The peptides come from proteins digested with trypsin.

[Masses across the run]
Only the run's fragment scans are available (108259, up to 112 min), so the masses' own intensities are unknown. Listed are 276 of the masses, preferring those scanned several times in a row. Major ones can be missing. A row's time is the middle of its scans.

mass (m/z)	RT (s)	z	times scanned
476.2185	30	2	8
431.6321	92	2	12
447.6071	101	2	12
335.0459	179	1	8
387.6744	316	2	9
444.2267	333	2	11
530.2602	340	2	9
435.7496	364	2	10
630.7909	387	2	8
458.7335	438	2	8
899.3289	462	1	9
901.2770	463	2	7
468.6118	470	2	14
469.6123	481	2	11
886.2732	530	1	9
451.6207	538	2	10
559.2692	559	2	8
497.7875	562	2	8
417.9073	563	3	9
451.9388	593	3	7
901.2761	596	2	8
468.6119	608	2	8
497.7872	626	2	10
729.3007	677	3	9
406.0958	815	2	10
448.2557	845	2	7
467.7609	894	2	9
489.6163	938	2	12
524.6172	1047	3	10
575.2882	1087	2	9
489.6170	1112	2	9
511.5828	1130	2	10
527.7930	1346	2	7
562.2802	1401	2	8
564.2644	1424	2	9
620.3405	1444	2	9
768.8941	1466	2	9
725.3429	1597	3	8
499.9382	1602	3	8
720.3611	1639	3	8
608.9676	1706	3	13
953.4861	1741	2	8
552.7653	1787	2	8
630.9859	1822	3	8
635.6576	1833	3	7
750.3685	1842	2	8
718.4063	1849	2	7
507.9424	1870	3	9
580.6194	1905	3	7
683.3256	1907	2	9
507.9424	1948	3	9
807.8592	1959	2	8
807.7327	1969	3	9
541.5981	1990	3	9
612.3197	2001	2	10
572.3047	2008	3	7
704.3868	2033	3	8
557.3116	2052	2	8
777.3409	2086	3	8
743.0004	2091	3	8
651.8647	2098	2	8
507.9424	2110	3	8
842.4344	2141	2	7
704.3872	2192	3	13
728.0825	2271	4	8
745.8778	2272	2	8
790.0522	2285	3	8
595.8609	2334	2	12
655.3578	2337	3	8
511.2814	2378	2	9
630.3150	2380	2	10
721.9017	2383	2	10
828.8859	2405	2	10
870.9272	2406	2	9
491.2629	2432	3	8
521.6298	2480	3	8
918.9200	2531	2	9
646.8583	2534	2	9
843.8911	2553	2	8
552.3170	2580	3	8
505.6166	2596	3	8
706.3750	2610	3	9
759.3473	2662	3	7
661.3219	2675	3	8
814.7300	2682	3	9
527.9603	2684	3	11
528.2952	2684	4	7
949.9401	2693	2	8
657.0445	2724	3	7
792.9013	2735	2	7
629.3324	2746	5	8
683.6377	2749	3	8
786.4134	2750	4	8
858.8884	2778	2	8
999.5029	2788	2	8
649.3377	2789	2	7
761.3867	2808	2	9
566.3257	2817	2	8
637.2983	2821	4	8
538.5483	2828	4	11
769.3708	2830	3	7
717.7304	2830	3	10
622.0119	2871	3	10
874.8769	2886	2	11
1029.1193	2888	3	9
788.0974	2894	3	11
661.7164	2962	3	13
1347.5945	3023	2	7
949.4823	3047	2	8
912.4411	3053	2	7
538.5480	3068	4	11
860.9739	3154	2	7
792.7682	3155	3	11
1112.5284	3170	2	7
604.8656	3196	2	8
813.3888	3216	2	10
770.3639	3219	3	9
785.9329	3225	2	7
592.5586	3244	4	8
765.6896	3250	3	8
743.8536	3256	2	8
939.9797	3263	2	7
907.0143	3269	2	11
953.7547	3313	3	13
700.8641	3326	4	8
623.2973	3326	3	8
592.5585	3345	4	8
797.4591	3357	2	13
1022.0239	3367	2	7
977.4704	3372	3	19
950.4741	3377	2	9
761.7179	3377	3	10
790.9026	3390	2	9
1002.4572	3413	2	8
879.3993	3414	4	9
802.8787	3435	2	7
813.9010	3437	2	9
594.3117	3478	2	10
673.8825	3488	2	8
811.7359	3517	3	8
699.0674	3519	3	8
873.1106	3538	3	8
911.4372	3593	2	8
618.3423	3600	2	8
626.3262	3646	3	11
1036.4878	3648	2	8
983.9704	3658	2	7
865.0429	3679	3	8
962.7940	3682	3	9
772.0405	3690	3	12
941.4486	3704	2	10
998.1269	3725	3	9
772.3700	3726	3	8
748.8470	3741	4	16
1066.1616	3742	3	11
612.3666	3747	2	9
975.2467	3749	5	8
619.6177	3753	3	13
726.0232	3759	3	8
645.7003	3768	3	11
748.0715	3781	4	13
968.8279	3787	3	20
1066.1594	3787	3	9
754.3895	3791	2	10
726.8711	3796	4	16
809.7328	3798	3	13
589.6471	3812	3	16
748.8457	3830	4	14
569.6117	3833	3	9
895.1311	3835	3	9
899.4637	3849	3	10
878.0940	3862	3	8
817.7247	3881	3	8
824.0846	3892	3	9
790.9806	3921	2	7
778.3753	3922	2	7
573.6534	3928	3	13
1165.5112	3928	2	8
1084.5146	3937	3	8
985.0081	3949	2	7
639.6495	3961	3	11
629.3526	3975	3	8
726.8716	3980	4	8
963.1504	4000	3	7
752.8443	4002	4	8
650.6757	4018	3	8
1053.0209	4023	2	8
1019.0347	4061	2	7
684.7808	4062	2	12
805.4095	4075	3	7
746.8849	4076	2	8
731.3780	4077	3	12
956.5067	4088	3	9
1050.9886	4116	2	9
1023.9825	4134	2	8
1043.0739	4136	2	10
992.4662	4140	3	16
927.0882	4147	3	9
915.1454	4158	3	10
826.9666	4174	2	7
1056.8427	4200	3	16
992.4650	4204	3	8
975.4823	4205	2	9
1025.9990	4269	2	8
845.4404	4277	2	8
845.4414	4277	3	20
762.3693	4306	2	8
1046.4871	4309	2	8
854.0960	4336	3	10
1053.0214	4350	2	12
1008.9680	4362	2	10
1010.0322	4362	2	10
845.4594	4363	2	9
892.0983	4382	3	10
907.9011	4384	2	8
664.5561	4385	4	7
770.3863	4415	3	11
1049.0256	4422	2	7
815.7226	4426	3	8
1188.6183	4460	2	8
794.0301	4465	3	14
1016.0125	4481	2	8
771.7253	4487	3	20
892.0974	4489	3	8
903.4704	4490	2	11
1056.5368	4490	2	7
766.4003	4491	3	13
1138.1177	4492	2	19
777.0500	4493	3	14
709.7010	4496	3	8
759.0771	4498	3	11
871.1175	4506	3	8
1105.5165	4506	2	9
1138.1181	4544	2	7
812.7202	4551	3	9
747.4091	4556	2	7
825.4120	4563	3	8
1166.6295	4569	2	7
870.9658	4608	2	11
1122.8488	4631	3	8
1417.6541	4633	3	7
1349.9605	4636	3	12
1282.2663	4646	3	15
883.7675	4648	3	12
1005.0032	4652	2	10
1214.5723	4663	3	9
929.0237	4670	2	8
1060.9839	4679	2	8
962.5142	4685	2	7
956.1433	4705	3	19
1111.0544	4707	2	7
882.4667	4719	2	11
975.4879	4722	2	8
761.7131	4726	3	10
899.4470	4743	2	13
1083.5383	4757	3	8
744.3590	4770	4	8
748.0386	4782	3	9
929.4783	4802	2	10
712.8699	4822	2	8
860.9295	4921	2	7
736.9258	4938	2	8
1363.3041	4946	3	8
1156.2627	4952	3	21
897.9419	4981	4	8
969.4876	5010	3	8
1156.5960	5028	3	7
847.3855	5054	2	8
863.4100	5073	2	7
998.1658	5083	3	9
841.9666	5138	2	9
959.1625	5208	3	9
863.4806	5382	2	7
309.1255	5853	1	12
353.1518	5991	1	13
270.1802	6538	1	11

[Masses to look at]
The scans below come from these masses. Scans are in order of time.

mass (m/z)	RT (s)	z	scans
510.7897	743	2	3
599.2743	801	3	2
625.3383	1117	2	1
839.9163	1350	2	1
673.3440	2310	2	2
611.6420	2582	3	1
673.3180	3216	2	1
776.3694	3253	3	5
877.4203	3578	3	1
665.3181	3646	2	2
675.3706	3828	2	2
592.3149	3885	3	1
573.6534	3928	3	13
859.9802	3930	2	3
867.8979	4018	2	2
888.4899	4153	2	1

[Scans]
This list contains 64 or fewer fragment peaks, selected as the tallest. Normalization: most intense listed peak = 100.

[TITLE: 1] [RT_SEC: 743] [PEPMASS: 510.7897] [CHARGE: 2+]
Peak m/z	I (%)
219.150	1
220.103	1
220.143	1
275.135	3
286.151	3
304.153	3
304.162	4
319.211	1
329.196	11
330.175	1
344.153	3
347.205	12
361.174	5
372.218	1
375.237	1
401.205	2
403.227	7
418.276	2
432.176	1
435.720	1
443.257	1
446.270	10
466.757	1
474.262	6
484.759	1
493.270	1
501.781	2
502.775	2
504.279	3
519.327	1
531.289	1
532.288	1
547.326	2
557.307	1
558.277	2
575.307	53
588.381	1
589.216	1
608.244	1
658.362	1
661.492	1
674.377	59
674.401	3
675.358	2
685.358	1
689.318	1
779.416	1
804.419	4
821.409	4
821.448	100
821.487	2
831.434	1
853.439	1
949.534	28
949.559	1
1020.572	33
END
Top hit: AKFVTIGER
Assignment confidence: 0.99
Close rivals: -
Explained peaks: 821.45 [y7] | 674.38 [y6] | 575.31 [y5] | 1020.57 [precursor] | 347.21 [b3] | 329.20 [b3-H2O] | 446.27 [b4] | 474.26 [y4] | 361.17 [y3] | 304.16 [y2] | 804.42 [y7-NH3] | 344.15 [y3-NH3] | 286.15 [y2-H2O] | 418.28 [a4] | 501.78 [precursor-H2O++] | 547.33 [b5] | 558.28 [y5-NH3] | 466.76 [y8-NH3++] | 557.31 [y5-H2O] | 319.21 [a3] | 330.18 [b3-NH3] | 949.56 [y8] | 375.24 [int KFV] | 519.33 [a5]

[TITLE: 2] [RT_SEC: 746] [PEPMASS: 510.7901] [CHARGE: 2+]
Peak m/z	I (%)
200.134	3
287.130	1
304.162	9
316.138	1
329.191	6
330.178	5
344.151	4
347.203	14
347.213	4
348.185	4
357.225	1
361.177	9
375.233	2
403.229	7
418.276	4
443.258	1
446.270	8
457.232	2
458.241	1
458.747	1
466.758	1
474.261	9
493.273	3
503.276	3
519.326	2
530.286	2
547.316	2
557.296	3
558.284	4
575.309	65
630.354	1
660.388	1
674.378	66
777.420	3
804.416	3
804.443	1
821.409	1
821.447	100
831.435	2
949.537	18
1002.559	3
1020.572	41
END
Same precursor as scan 1 and at about the same time. Shared peaks include scan 1's b5, y2, y3, y4, y5, y6, y7 and y8.
Top hit: AKFVTIGER
Assignment confidence: 0.99
Close rivals: -
Explained peaks: 821.45 [y7] | 674.38 [y6] | 575.31 [y5] | 1020.57 [precursor] | 949.54 [y8] | 304.16 [y2] | 474.26 [y4] | 361.18 [y3] | 446.27 [b4] | 329.19 [b3-H2O] | 330.18 [b3-NH3] | 344.15 [y3-NH3] | 418.28 [a4] | 348.19 [int FVT] | 347.21 [b3] | 558.28 [y5-NH3] | 557.30 [y5-H2O] | 200.13 [b2] | 804.42 [y7-NH3] | 530.29 [b5-NH3] | 547.32 [b5] | 519.33 [a5] | 457.23 [y4-NH3] | 375.23 [int KFV] | 660.39 [b6] | 287.13 [y2-NH3] | 466.76 [y8-NH3++]

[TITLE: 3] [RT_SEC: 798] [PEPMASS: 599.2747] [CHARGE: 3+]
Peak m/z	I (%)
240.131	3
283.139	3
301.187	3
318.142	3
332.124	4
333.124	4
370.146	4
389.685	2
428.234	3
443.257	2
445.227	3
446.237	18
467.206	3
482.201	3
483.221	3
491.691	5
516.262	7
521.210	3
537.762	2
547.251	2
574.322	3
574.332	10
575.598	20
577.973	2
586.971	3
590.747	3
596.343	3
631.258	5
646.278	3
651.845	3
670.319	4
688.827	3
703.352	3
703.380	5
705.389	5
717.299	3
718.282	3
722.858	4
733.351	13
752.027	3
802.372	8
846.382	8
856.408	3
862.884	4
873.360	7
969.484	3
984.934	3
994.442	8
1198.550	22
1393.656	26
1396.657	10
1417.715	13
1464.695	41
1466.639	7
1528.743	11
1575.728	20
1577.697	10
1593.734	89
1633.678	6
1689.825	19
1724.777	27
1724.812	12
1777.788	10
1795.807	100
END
Top hit: AMEAGKDVMC[Carbamidomethyl]EKPMAK
Assignment confidence: 0.99
Close rivals: -
Explained peaks: 1795.81 [precursor] | 1593.73 [y14] | 1464.70 [y13] | 1724.78 [y15] | 1393.66 [y12] | 1575.73 [y14-H2O] | 575.60 [y15+++] | 446.24 [y4] | 574.33 [y5] | 802.37 [b8] | 846.38 [y7-NH3] | 994.44 [y8] | 703.38 [y6] | 862.88 [y15++] | 332.12 [b3] | 467.21 [b9++] | 688.83 [y12-NH3++] | 547.25 [y9++]

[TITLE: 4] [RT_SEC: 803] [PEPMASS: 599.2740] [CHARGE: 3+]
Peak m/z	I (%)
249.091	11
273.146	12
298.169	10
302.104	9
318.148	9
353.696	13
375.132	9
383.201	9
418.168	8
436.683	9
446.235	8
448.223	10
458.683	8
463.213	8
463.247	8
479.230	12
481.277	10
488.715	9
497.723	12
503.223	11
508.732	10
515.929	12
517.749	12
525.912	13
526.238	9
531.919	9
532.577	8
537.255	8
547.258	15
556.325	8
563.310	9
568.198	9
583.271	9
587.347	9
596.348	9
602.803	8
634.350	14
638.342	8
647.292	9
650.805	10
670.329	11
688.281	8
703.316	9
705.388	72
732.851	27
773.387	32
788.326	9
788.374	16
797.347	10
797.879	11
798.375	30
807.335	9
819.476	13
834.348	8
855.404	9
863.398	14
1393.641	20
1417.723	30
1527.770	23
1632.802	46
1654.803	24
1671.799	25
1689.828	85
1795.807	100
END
The same precursor as scan 3 and at about the same time. Shared peaks include that scan's y4, y9++ and y12.
Top hit: AMEAGKDVMC[Carbamidomethyl]EKPMAK
Assignment confidence: 0.85
Close rivals: another sequence or form [0.15]
Explained peaks: 1795.81 [precursor] | 732.85 [y13++] | 1393.64 [y12] | 788.37 [y14-H2O++] | 547.26 [y9++] | 863.40 [y7] | 497.72 [y8++] | 488.72 [y8-H2O++] | 446.24 [y4]

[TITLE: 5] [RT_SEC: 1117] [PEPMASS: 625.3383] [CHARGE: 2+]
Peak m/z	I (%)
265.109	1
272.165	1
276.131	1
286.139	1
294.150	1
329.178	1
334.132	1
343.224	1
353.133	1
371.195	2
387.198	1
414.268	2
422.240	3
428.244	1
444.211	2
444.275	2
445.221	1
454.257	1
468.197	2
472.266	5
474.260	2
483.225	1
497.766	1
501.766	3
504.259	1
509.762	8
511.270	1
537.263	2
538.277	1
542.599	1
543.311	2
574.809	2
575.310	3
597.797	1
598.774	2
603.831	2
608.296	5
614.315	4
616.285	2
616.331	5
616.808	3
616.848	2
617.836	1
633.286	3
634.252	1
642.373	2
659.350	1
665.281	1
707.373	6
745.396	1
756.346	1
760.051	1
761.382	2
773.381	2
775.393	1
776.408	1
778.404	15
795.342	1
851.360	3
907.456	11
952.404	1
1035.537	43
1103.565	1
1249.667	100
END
Top hit: TIKEAVADFQK
Assignment confidence: 0.99
Close rivals: -
Explained peaks: 1249.67 [precursor] | 1035.54 [y9] | 778.40 [y7] | 907.46 [y8] | 509.76 [y9-NH3++] | 707.37 [y6] | 616.33 [precursor-H2O++] | 608.30 [y5] | 472.27 [b4] | 422.24 [y3] | 543.31 [b5] | 574.81 [y10++] | 537.26 [y4] | 642.37 [b6] | 761.38 [y7-NH3] | 272.17 [b5++] | 329.18 [int KEA] | 428.24 [int KEAV] | 1103.57 [b10] | 445.22 [y8-H2O++] | 454.26 [b4-H2O] | 286.14 [int VAD]

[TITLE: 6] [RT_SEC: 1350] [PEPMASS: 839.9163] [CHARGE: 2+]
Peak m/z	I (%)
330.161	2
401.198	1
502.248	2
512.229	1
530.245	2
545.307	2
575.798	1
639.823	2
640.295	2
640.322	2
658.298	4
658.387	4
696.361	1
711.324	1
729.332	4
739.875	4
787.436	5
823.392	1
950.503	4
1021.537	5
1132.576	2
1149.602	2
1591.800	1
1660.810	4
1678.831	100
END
Top hit: AESLEQAYELNQKR
Assignment confidence: 0.99
Close rivals: -
Explained peaks: 1678.83 [precursor] | 1021.54 [y8] | 787.44 [y6] | 658.39 [y5] | 729.33 [b7] | 950.50 [y7] | 658.30 [b6] | 739.88 [y12++] | 545.31 [y4] | 330.16 [int ESL] | 640.30 [b6-H2O] | 640.32 [y10++ 13C] | 502.25 [a5] | 530.25 [b5] | 639.82 [y10++] | 1132.58 [y9-NH3] | 1149.60 [y9] | 401.20 [b4] | 696.36 [y11++] | 711.32 [b7-H2O] | 512.23 [b5-H2O]

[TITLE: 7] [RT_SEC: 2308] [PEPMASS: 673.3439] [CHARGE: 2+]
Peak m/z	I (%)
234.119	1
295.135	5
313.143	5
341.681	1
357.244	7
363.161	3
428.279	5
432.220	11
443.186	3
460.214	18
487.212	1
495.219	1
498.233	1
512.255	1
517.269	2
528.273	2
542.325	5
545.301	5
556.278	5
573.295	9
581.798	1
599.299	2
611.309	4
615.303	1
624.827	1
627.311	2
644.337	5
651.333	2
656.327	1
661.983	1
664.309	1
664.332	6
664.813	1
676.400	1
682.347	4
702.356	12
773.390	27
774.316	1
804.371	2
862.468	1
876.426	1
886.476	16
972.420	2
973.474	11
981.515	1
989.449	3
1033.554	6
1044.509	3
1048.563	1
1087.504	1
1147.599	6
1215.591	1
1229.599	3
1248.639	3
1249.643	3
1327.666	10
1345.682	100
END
Top hit: PTNFLAC[Carbamidomethyl]NAPIK
Assignment confidence: 0.99
Close rivals: -
Explained peaks: 1345.68 [precursor] | 773.39 [y7] | 460.21 [b4] | 886.48 [y8] | 702.36 [y6] | 432.22 [a4] | 573.30 [b5] | 357.24 [y3] | 664.33 [precursor-H2O++] | 1147.60 [y10] | 1033.55 [y9] | 542.33 [y5] | 313.14 [b3] | 545.30 [a5] | 556.28 [b5-NH3] | 295.14 [b3-H2O] | 428.28 [y4] | 644.34 [b6] | 1249.64 [y11 13C] | 989.45 [b9] | 363.16 [int TNF] | 1248.64 [y11] | 443.19 [b4-NH3] | 972.42 [b9-NH3] | 804.37 [b7] | 627.31 [b6-NH3] | 517.27 [y9++] | 624.83 [y11++]

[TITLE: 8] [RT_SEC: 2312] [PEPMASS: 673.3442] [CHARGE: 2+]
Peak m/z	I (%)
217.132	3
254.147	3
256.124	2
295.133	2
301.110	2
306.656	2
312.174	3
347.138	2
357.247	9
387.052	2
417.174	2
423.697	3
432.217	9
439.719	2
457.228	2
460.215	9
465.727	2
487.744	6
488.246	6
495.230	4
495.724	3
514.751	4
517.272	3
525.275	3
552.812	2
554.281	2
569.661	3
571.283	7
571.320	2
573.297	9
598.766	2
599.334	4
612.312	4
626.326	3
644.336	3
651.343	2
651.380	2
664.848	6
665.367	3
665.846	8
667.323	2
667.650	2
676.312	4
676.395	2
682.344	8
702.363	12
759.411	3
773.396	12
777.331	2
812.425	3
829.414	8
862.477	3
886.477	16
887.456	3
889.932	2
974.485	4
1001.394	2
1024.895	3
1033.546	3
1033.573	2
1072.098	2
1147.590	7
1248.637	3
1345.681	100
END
The same precursor as scan 7 and at about the same time. Shared peaks include scan 7's y3, y6, y7, y8, y9, y9++, y10 and y11.
Top hit: PTNFLAC[Carbamidomethyl]NAPIK
Assignment confidence: 0.99
Close rivals: -
Explained peaks: 1345.68 [precursor] | 886.48 [y8] | 773.40 [y7] | 702.36 [y6] | 573.30 [b5] | 357.25 [y3] | 460.22 [b4] | 1147.59 [y10] | 1033.55 [y9] | 644.34 [b6] | 626.33 [b6-H2O] | 517.27 [y9++] | 1248.64 [y11]

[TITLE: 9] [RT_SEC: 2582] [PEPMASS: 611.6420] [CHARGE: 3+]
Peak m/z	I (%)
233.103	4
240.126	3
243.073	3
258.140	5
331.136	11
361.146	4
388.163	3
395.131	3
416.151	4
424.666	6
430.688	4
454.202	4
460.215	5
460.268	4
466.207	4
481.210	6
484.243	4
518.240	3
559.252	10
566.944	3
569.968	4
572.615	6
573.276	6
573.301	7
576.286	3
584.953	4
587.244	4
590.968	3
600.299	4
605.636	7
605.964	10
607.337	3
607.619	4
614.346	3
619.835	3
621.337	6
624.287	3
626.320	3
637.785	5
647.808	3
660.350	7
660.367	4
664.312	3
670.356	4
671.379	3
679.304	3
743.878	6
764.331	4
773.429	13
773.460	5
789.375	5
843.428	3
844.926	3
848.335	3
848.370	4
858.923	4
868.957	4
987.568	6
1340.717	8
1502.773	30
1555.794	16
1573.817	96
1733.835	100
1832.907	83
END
Top hit: VC[Carbamidomethyl]AYTNHTILAEALEK
Assignment confidence: 0.99
Close rivals: -
Explained peaks: 1733.84 [y15] | 1573.82 [y14] | 1832.91 [precursor] | 1502.77 [y13] | 1555.79 [y14-H2O] | 773.43 [y7] | 331.14 [b3] | 605.96 [precursor-NH3+++] | 605.64 [precursor-H2O+++] | 660.35 [y6] | 987.57 [y9] | 258.14 [y2-H2O] | 460.27 [y4] | 454.20 [int TNHT] | 670.36 [y12++] | 619.84 [y11++]

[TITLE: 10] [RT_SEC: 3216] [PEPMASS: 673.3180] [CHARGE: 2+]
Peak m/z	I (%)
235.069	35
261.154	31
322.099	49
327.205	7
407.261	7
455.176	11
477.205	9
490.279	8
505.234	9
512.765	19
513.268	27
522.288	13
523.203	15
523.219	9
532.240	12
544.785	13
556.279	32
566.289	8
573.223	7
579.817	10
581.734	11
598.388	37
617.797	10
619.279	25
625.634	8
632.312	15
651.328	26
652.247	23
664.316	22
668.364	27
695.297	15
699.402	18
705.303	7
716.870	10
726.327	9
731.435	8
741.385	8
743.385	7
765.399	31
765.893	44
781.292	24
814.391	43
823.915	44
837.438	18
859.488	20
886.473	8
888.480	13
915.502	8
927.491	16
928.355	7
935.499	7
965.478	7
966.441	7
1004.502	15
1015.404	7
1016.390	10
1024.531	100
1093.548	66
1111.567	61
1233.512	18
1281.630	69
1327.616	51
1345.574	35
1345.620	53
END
Top hit: SM[Oxidation]SPLYEDFIK
Assignment confidence: 0.99
Close rivals: -
Explained peaks: 1024.53 [y8] | 1093.55 [y9-H2O] | 1111.57 [y9] | 1345.62 [precursor] | 322.10 [b3] | 814.39 [y6] | 235.07 [b2] | 556.28 [y9++] | 651.33 [y5] | 664.32 [precursor-H2O++] | 512.77 [y8++] | 927.49 [y7] | 695.30 [b6] | 522.29 [y4] | 532.24 [b5] | 407.26 [y3]

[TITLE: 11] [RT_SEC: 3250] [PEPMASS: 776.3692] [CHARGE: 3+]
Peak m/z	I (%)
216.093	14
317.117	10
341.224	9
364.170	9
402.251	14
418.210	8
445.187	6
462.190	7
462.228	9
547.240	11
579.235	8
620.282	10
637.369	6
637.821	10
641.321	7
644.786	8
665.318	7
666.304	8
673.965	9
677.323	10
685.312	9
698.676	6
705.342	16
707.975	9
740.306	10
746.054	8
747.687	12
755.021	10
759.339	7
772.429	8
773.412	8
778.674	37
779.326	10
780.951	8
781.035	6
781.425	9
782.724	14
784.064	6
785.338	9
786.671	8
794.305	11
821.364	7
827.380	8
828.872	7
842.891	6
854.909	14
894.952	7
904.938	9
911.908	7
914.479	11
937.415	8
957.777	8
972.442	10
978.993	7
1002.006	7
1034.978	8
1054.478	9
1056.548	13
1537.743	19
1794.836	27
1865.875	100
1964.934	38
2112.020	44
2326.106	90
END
Top hit: SQFVASGNFDKVDC[Carbamidomethyl]QIEGLGR
Assignment confidence: 0.90
Close rivals: -
Explained peaks: 1865.88 [y17] | 2112.02 [y19] | 1964.93 [y18] | 1794.84 [y16] | 402.25 [y4] | 677.32 [b7] | 637.82 [y11++] | 462.23 [b4] | 772.43 [y7]

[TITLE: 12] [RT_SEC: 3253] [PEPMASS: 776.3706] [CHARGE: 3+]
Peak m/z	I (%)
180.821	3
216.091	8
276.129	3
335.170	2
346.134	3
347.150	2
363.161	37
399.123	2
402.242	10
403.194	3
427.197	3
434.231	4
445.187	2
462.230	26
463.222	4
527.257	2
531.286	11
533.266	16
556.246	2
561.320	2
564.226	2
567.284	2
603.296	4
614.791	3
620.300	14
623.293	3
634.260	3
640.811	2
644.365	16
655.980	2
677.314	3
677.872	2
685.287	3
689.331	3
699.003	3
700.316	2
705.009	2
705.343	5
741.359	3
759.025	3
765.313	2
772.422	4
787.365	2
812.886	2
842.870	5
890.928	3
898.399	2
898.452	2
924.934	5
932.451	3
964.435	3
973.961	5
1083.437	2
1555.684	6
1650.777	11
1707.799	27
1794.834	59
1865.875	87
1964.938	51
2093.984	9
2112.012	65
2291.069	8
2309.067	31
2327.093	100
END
Same precursor as scan 11 and at about the same time. Shared peaks include scan 11's b4, b7, y4, y7, y16, y17, y18 and y19.
Top hit: SQFVASGNFDKVDC[Carbamidomethyl]QIEGLGR
Assignment confidence: 0.99
Close rivals: -
Explained peaks: 2327.09 [precursor] | 1865.88 [y17] | 2112.01 [y19] | 1794.83 [y16] | 1964.94 [y18] | 363.16 [b3] | 1707.80 [y15] | 462.23 [b4] | 533.27 [b5] | 644.37 [y6] | 620.30 [b6] | 531.29 [y5] | 1650.78 [y14] | 402.24 [y4] | 2093.98 [y19-H2O] | 1555.68 [b14] | 924.93 [y17-NH3++] | 973.96 [y18-H2O++] | 772.42 [y7] | 346.13 [b3-NH3] | 689.33 [b13-H2O++] | 932.45 [y8] | 677.31 [b7] | 640.81 [b12++] | 335.17 [a3]

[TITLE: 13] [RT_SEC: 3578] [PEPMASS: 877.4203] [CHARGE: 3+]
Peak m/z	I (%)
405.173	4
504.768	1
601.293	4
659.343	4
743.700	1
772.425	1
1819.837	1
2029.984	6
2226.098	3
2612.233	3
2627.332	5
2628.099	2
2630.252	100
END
Top hit: GPYSPVPLGDYMSGSNHVLPTGGTAR
Assignment confidence: 0.60
Close rivals: another sequence or form [0.40]
Explained peaks: 2630.25 [precursor] | 2029.98 [y20] | 405.17 [b4] | 601.29 [b6] | 659.34 [y7] | 2226.10 [y22] | 1819.84 [y18] | 772.43 [y8]

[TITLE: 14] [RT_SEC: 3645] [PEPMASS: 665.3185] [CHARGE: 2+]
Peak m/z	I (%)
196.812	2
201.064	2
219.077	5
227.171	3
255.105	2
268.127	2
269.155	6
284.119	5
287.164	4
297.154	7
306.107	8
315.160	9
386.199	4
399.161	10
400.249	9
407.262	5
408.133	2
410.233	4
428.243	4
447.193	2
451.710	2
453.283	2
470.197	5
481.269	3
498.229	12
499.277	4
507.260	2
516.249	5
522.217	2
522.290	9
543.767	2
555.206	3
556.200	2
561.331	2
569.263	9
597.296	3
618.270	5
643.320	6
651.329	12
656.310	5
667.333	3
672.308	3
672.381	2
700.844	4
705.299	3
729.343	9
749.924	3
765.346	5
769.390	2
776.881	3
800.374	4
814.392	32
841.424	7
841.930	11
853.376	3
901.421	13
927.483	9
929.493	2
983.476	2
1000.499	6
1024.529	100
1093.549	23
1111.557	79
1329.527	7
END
Against scan 10, this peptide measures about 16.00 Da lighter. The peaks in common include that scan's y3, y4, y5, y6, y7, y8 and y9. Moved by the same mass: scan 10's b2 to 219.08, b3 to 306.11, b5 to 516.25.
Top hit: SMSPLYEDFIK
Assignment confidence: 0.99
Close rivals: -
Explained peaks: 1024.53 [y8] | 1111.56 [y9] | 814.39 [y6] | 1093.55 [y9-H2O] | 498.23 [b5-H2O] | 651.33 [y5] | 927.48 [y7] | 522.29 [y4] | 306.11 [b3] | 618.27 [int PLYED] | 407.26 [y3] | 516.25 [b5] | 219.08 [b2] | 656.31 [precursor-H2O++] | 555.21 [int YEDF] | 201.06 [b2-H2O]

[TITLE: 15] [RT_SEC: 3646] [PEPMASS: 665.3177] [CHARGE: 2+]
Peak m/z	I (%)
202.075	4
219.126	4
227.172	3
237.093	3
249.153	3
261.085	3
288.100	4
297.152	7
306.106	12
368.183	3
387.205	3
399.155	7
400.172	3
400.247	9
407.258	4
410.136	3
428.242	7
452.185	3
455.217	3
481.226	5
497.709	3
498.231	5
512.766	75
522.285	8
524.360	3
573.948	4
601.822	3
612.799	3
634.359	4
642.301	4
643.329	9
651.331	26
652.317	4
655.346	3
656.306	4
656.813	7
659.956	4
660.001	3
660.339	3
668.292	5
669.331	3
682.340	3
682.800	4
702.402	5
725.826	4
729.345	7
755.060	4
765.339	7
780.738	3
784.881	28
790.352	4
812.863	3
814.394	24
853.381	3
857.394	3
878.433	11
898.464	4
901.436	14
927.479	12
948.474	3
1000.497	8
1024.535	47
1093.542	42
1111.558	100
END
The same precursor as scan 14 and at about the same time. The peaks in common include that scan's b3, y3, y4, y5, y6, y7, y8 and y9.
Top hit: SMSPLYEDFIK
Assignment confidence: 0.99
Close rivals: -
Explained peaks: 1111.56 [y9] | 512.77 [y8++] | 1024.54 [y8] | 1093.54 [y9-H2O] | 651.33 [y5] | 814.39 [y6] | 306.11 [b3] | 927.48 [y7] | 522.29 [y4] | 656.81 [precursor-NH3++] | 765.34 [int PLYEDF] | 498.23 [b5-H2O] | 790.35 [b7-H2O] | 656.31 [precursor-H2O++] | 288.10 [b3-H2O] | 407.26 [y3] | 612.80 [y10-H2O++]

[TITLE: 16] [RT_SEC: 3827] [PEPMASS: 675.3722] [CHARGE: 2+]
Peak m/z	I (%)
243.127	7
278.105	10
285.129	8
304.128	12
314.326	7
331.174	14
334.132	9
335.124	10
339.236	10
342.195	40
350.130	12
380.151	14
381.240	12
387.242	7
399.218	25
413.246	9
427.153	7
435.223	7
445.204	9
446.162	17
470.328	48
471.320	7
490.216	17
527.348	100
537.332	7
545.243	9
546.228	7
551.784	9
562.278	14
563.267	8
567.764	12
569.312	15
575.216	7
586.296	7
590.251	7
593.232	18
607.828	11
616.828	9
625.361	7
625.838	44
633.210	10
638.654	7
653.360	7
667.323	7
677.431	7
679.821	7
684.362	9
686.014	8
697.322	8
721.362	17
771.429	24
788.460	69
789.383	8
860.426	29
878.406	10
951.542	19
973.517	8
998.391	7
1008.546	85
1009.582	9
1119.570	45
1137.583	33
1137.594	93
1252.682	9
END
Top hit: VLEGYNFGPLLK
Assignment confidence: 0.99
Close rivals: -
Explained peaks: 527.35 [y5] | 1137.59 [y10] | 1008.55 [y9] | 788.46 [y7] | 470.33 [y4] | 1119.57 [y10-H2O] | 625.84 [y11++] | 342.20 [b3] | 399.22 [b4] | 771.43 [y7-NH3] | 951.54 [y8] | 569.31 [y10++] | 562.28 [b5] | 350.13 [int EGY] | 616.83 [y11-H2O++]

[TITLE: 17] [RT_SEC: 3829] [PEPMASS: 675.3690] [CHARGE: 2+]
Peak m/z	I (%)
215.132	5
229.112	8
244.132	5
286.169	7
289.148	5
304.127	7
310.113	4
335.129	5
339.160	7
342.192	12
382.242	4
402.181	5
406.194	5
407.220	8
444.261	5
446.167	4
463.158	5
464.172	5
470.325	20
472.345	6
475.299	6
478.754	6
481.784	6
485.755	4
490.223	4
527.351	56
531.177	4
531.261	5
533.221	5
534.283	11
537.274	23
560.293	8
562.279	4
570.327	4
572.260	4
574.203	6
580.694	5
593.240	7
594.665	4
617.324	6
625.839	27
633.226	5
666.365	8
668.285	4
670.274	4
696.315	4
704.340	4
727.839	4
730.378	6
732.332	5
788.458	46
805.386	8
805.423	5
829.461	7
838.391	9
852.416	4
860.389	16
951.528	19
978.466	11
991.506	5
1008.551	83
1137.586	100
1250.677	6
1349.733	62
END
The same precursor as scan 16 and at about the same time. Recurring here: scan 16's b5, y4, y5, y7, y8, y9, y10 and y11++.
Top hit: VLEGYNFGPLLK
Assignment confidence: 0.99
Close rivals: -
Explained peaks: 1137.59 [y10] | 1008.55 [y9] | 1349.73 [precursor] | 527.35 [y5] | 788.46 [y7] | 625.84 [y11++] | 470.33 [y4] | 951.53 [y8] | 666.37 [precursor-H2O++] | 560.29 [y10-H2O++] | 805.39 [b7-H2O] | 617.32 [y11-NH3++] | 1250.68 [y11] | 464.17 [int EGYN] | 991.51 [y9-NH3] | 562.28 [b5]

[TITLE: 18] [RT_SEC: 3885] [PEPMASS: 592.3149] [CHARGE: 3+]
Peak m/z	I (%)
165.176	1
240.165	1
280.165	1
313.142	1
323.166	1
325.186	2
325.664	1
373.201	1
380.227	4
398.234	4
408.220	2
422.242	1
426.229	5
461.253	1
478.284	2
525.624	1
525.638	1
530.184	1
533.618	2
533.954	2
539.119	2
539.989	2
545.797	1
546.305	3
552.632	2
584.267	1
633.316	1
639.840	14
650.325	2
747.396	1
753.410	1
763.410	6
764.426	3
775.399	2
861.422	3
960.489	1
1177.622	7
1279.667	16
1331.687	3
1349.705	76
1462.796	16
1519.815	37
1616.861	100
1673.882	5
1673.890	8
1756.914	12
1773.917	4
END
Top hit: TGPAVATSLVDLGDRFR
Assignment confidence: 0.99
Close rivals: -
Explained peaks: 1616.86 [y15] | 1349.71 [y12] | 1519.82 [y14] | 1279.67 [b14-H2O] | 639.84 [y11++] | 1673.89 [y16] | 1177.62 [y10] | 763.41 [y6] | 426.23 [b5] | 398.23 [a5] | 1331.69 [y12-H2O] | 861.42 [y7-NH3] | 478.28 [y3] | 650.33 [y5] | 325.19 [int GPAV] | 408.22 [b5-H2O] | 545.80 [y9++] | 960.49 [y8-NH3] | 373.20 [y6-H2O++] | 461.25 [y3-NH3] | 325.66 [y5++] | 633.32 [y5-NH3]

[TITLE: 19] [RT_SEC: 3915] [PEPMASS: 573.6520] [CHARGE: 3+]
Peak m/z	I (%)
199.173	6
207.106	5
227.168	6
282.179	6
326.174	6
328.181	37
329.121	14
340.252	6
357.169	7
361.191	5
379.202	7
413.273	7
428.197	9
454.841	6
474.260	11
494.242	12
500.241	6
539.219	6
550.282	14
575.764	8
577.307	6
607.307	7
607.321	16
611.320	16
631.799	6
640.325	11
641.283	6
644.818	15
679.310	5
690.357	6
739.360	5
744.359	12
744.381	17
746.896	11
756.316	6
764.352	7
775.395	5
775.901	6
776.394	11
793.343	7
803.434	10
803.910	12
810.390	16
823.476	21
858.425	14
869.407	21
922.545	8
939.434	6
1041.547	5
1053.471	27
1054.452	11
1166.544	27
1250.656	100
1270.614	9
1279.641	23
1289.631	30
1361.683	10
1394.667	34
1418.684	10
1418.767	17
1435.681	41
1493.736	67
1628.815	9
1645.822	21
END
Top hit: ILIEPC[Carbamidomethyl]AVLVHAVER
Assignment confidence: 0.99
Close rivals: -
Explained peaks: 1250.66 [y11] | 823.48 [y7] | 611.32 [y5] | 474.26 [y4] | 746.90 [y13++] | 803.43 [y14++] | 1361.68 [y12-H2O] | 922.55 [y8] | 690.36 [y12++] | 340.25 [b3] | 577.31 [y10++]

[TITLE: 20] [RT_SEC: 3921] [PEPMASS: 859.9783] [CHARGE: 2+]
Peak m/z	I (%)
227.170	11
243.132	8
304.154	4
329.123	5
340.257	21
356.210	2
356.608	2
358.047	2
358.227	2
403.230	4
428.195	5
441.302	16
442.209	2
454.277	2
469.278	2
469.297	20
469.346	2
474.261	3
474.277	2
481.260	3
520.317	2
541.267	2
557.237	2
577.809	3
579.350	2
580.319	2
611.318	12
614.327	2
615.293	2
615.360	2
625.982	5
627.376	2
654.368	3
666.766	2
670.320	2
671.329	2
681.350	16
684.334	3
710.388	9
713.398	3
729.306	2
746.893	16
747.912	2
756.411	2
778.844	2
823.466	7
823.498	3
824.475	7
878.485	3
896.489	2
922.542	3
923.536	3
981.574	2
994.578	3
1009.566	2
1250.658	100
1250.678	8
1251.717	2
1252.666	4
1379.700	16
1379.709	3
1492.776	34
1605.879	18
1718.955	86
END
The same neutral mass as scan 19, in a different charge state and at about the same time. Shared peaks include that scan's b3, y4, y5, y7, y8, y11 and y13++.
Top hit: ILIEPC[Carbamidomethyl]AVLVHAVER
Assignment confidence: 0.99
Close rivals: -
Explained peaks: 1250.66 [y11] | 1718.96 [precursor] | 1492.78 [y13] | 340.26 [b3] | 469.30 [b4] | 1605.88 [y14] | 441.30 [a4] | 746.89 [y13++] | 681.35 [y12-H2O++] | 611.32 [y5] | 227.17 [b2] | 710.39 [y6] | 243.13 [int IE] | 824.48 [y7 13C] | 823.47 [y7] | 329.12 [int PC[Carbamidomethyl]A] | 428.20 [int PC[Carbamidomethyl]AV] | 403.23 [y3] | 304.15 [y2] | 1379.71 [y12] | 474.26 [y4] | 878.49 [b8-H2O] | 922.54 [y8] | 896.49 [b8] | 981.57 [a9] | 1009.57 [b9]

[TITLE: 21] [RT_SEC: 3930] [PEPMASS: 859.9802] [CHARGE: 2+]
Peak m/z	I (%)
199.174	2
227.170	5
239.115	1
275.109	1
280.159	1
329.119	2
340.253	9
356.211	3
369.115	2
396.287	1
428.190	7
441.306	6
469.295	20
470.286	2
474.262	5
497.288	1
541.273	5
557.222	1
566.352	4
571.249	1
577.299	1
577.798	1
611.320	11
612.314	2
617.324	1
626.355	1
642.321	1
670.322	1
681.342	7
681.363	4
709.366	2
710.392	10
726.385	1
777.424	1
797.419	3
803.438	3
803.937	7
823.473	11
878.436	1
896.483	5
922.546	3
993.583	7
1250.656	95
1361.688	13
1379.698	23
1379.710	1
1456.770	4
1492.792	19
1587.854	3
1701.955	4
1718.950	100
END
The same precursor as scan 20 and at about the same time. Recurring here: scan 20's y4, y5, y6, y7, y8, y11, y12 and y13.
Top hit: ILIEPC[Carbamidomethyl]AVLVHAVER
Assignment confidence: 0.99
Close rivals: -
Explained peaks: 1718.95 [precursor] | 1250.66 [y11] | 469.30 [b4] | 1492.79 [y13] | 1361.69 [y12-H2O] | 611.32 [y5] | 823.47 [y7] | 710.39 [y6] | 340.25 [b3] | 993.58 [y9] | 441.31 [a4] | 474.26 [y4] | 896.48 [b8] | 227.17 [b2] | 541.27 [int PC[Carbamidomethyl]AVL] | 681.36 [y12-H2O++] | 566.35 [b5] | 797.42 [b7] | 1587.85 [y14-H2O] | 803.44 [y14++] | 922.55 [y8] | 617.32 [y11-NH3++] | 577.80 [y10++ 13C] | 1379.71 [y12] | 497.29 [y9++] | 577.30 [y10++] | 726.39 [b6]

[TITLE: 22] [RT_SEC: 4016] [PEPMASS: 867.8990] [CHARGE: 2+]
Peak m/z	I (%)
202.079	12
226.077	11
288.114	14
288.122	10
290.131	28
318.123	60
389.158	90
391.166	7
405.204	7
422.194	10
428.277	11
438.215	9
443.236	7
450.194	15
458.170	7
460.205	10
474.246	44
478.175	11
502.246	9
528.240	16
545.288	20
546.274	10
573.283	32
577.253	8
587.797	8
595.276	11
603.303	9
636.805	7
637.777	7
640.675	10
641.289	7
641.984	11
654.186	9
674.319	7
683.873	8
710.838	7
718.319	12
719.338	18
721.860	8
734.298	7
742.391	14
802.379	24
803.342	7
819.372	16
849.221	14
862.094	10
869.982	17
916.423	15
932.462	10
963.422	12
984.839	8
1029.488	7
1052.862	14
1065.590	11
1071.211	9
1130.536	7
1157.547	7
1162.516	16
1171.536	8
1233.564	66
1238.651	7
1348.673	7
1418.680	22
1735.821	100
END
Top hit: MWAIADDVTDEEAIR
Assignment confidence: 0.90
Close rivals: -
Explained peaks: 389.16 [b3] | 1233.56 [y11] | 318.12 [b2] | 573.28 [b5] | 290.13 [a2] | 802.38 [y14++] | 545.29 [a5] | 1162.52 [y10] | 932.46 [y8] | 502.25 [b4] | 1029.49 [y9-H2O] | 803.34 [b7]

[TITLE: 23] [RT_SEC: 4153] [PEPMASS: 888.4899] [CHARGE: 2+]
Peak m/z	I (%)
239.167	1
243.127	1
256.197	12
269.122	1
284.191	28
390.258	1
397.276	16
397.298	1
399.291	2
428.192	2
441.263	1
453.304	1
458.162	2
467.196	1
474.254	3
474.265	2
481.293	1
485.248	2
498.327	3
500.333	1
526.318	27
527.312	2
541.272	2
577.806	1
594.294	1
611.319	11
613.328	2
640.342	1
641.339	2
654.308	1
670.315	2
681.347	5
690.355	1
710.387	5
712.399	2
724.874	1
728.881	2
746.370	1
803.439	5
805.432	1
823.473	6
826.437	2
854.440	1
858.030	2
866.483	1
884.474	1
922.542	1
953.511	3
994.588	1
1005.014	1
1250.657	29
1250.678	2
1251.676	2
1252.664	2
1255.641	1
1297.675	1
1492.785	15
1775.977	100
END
Relative to scan 21, the neutral mass is about 57.02 Da heavier. The peaks in common include that scan's y4, y5, y6, y7, y8, y11, y13 and y14++. Moved by the same mass: that scan's b2 to 284.19, b3 to 397.28, b4 to 526.32, b7 to 854.44, b8 to 953.51.
Top hit: [Carbamidomethyl]-ILIEPC[Carbamidomethyl]AVLVHAVER
Assignment confidence: 0.90
Close rivals: -
Explained peaks: 1775.98 [precursor] | 1250.66 [y11] | 284.19 [b2] | 526.32 [b4] | 397.28 [b3] | 1492.79 [y13] | 256.20 [a2] | 611.32 [y5] | 823.47 [y7] | 710.39 [y6] | 803.44 [y14++] | 681.35 [y12-H2O++] | 498.33 [a4] | 953.51 [b8] | 428.19 [int PC[Carbamidomethyl]AV] | 474.27 [y4] | 854.44 [b7] | 594.29 [y5-NH3] | 640.34 [int PC[Carbamidomethyl]AVLV] | 922.54 [y8] | 690.36 [y12++]

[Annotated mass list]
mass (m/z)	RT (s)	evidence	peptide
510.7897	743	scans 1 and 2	AKFVTIGER
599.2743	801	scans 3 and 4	AMEAGKDVMC[Carbamidomethyl]EKPMAK
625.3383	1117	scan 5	TIKEAVADFQK
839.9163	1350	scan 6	AESLEQAYELNQKR
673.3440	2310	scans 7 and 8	PTNFLAC[Carbamidomethyl]NAPIK
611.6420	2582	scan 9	VC[Carbamidomethyl]AYTNHTILAEALEK
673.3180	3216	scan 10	SM[Oxidation]SPLYEDFIK
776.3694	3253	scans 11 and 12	SQFVASGNFDKVDC[Carbamidomethyl]QIEGLGR
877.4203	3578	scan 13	GPYSPVPLGDYMSGSNHVLPTGGTAR (uncertain)
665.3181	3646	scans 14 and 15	SMSPLYEDFIK
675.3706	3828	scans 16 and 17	VLEGYNFGPLLK
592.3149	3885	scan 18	TGPAVATSLVDLGDRFR
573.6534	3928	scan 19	ILIEPC[Carbamidomethyl]AVLVHAVER
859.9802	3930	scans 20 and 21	ILIEPC[Carbamidomethyl]AVLVHAVER
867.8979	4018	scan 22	MWAIADDVTDEEAIR
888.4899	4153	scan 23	[Carbamidomethyl]-ILIEPC[Carbamidomethyl]AVLVHAVER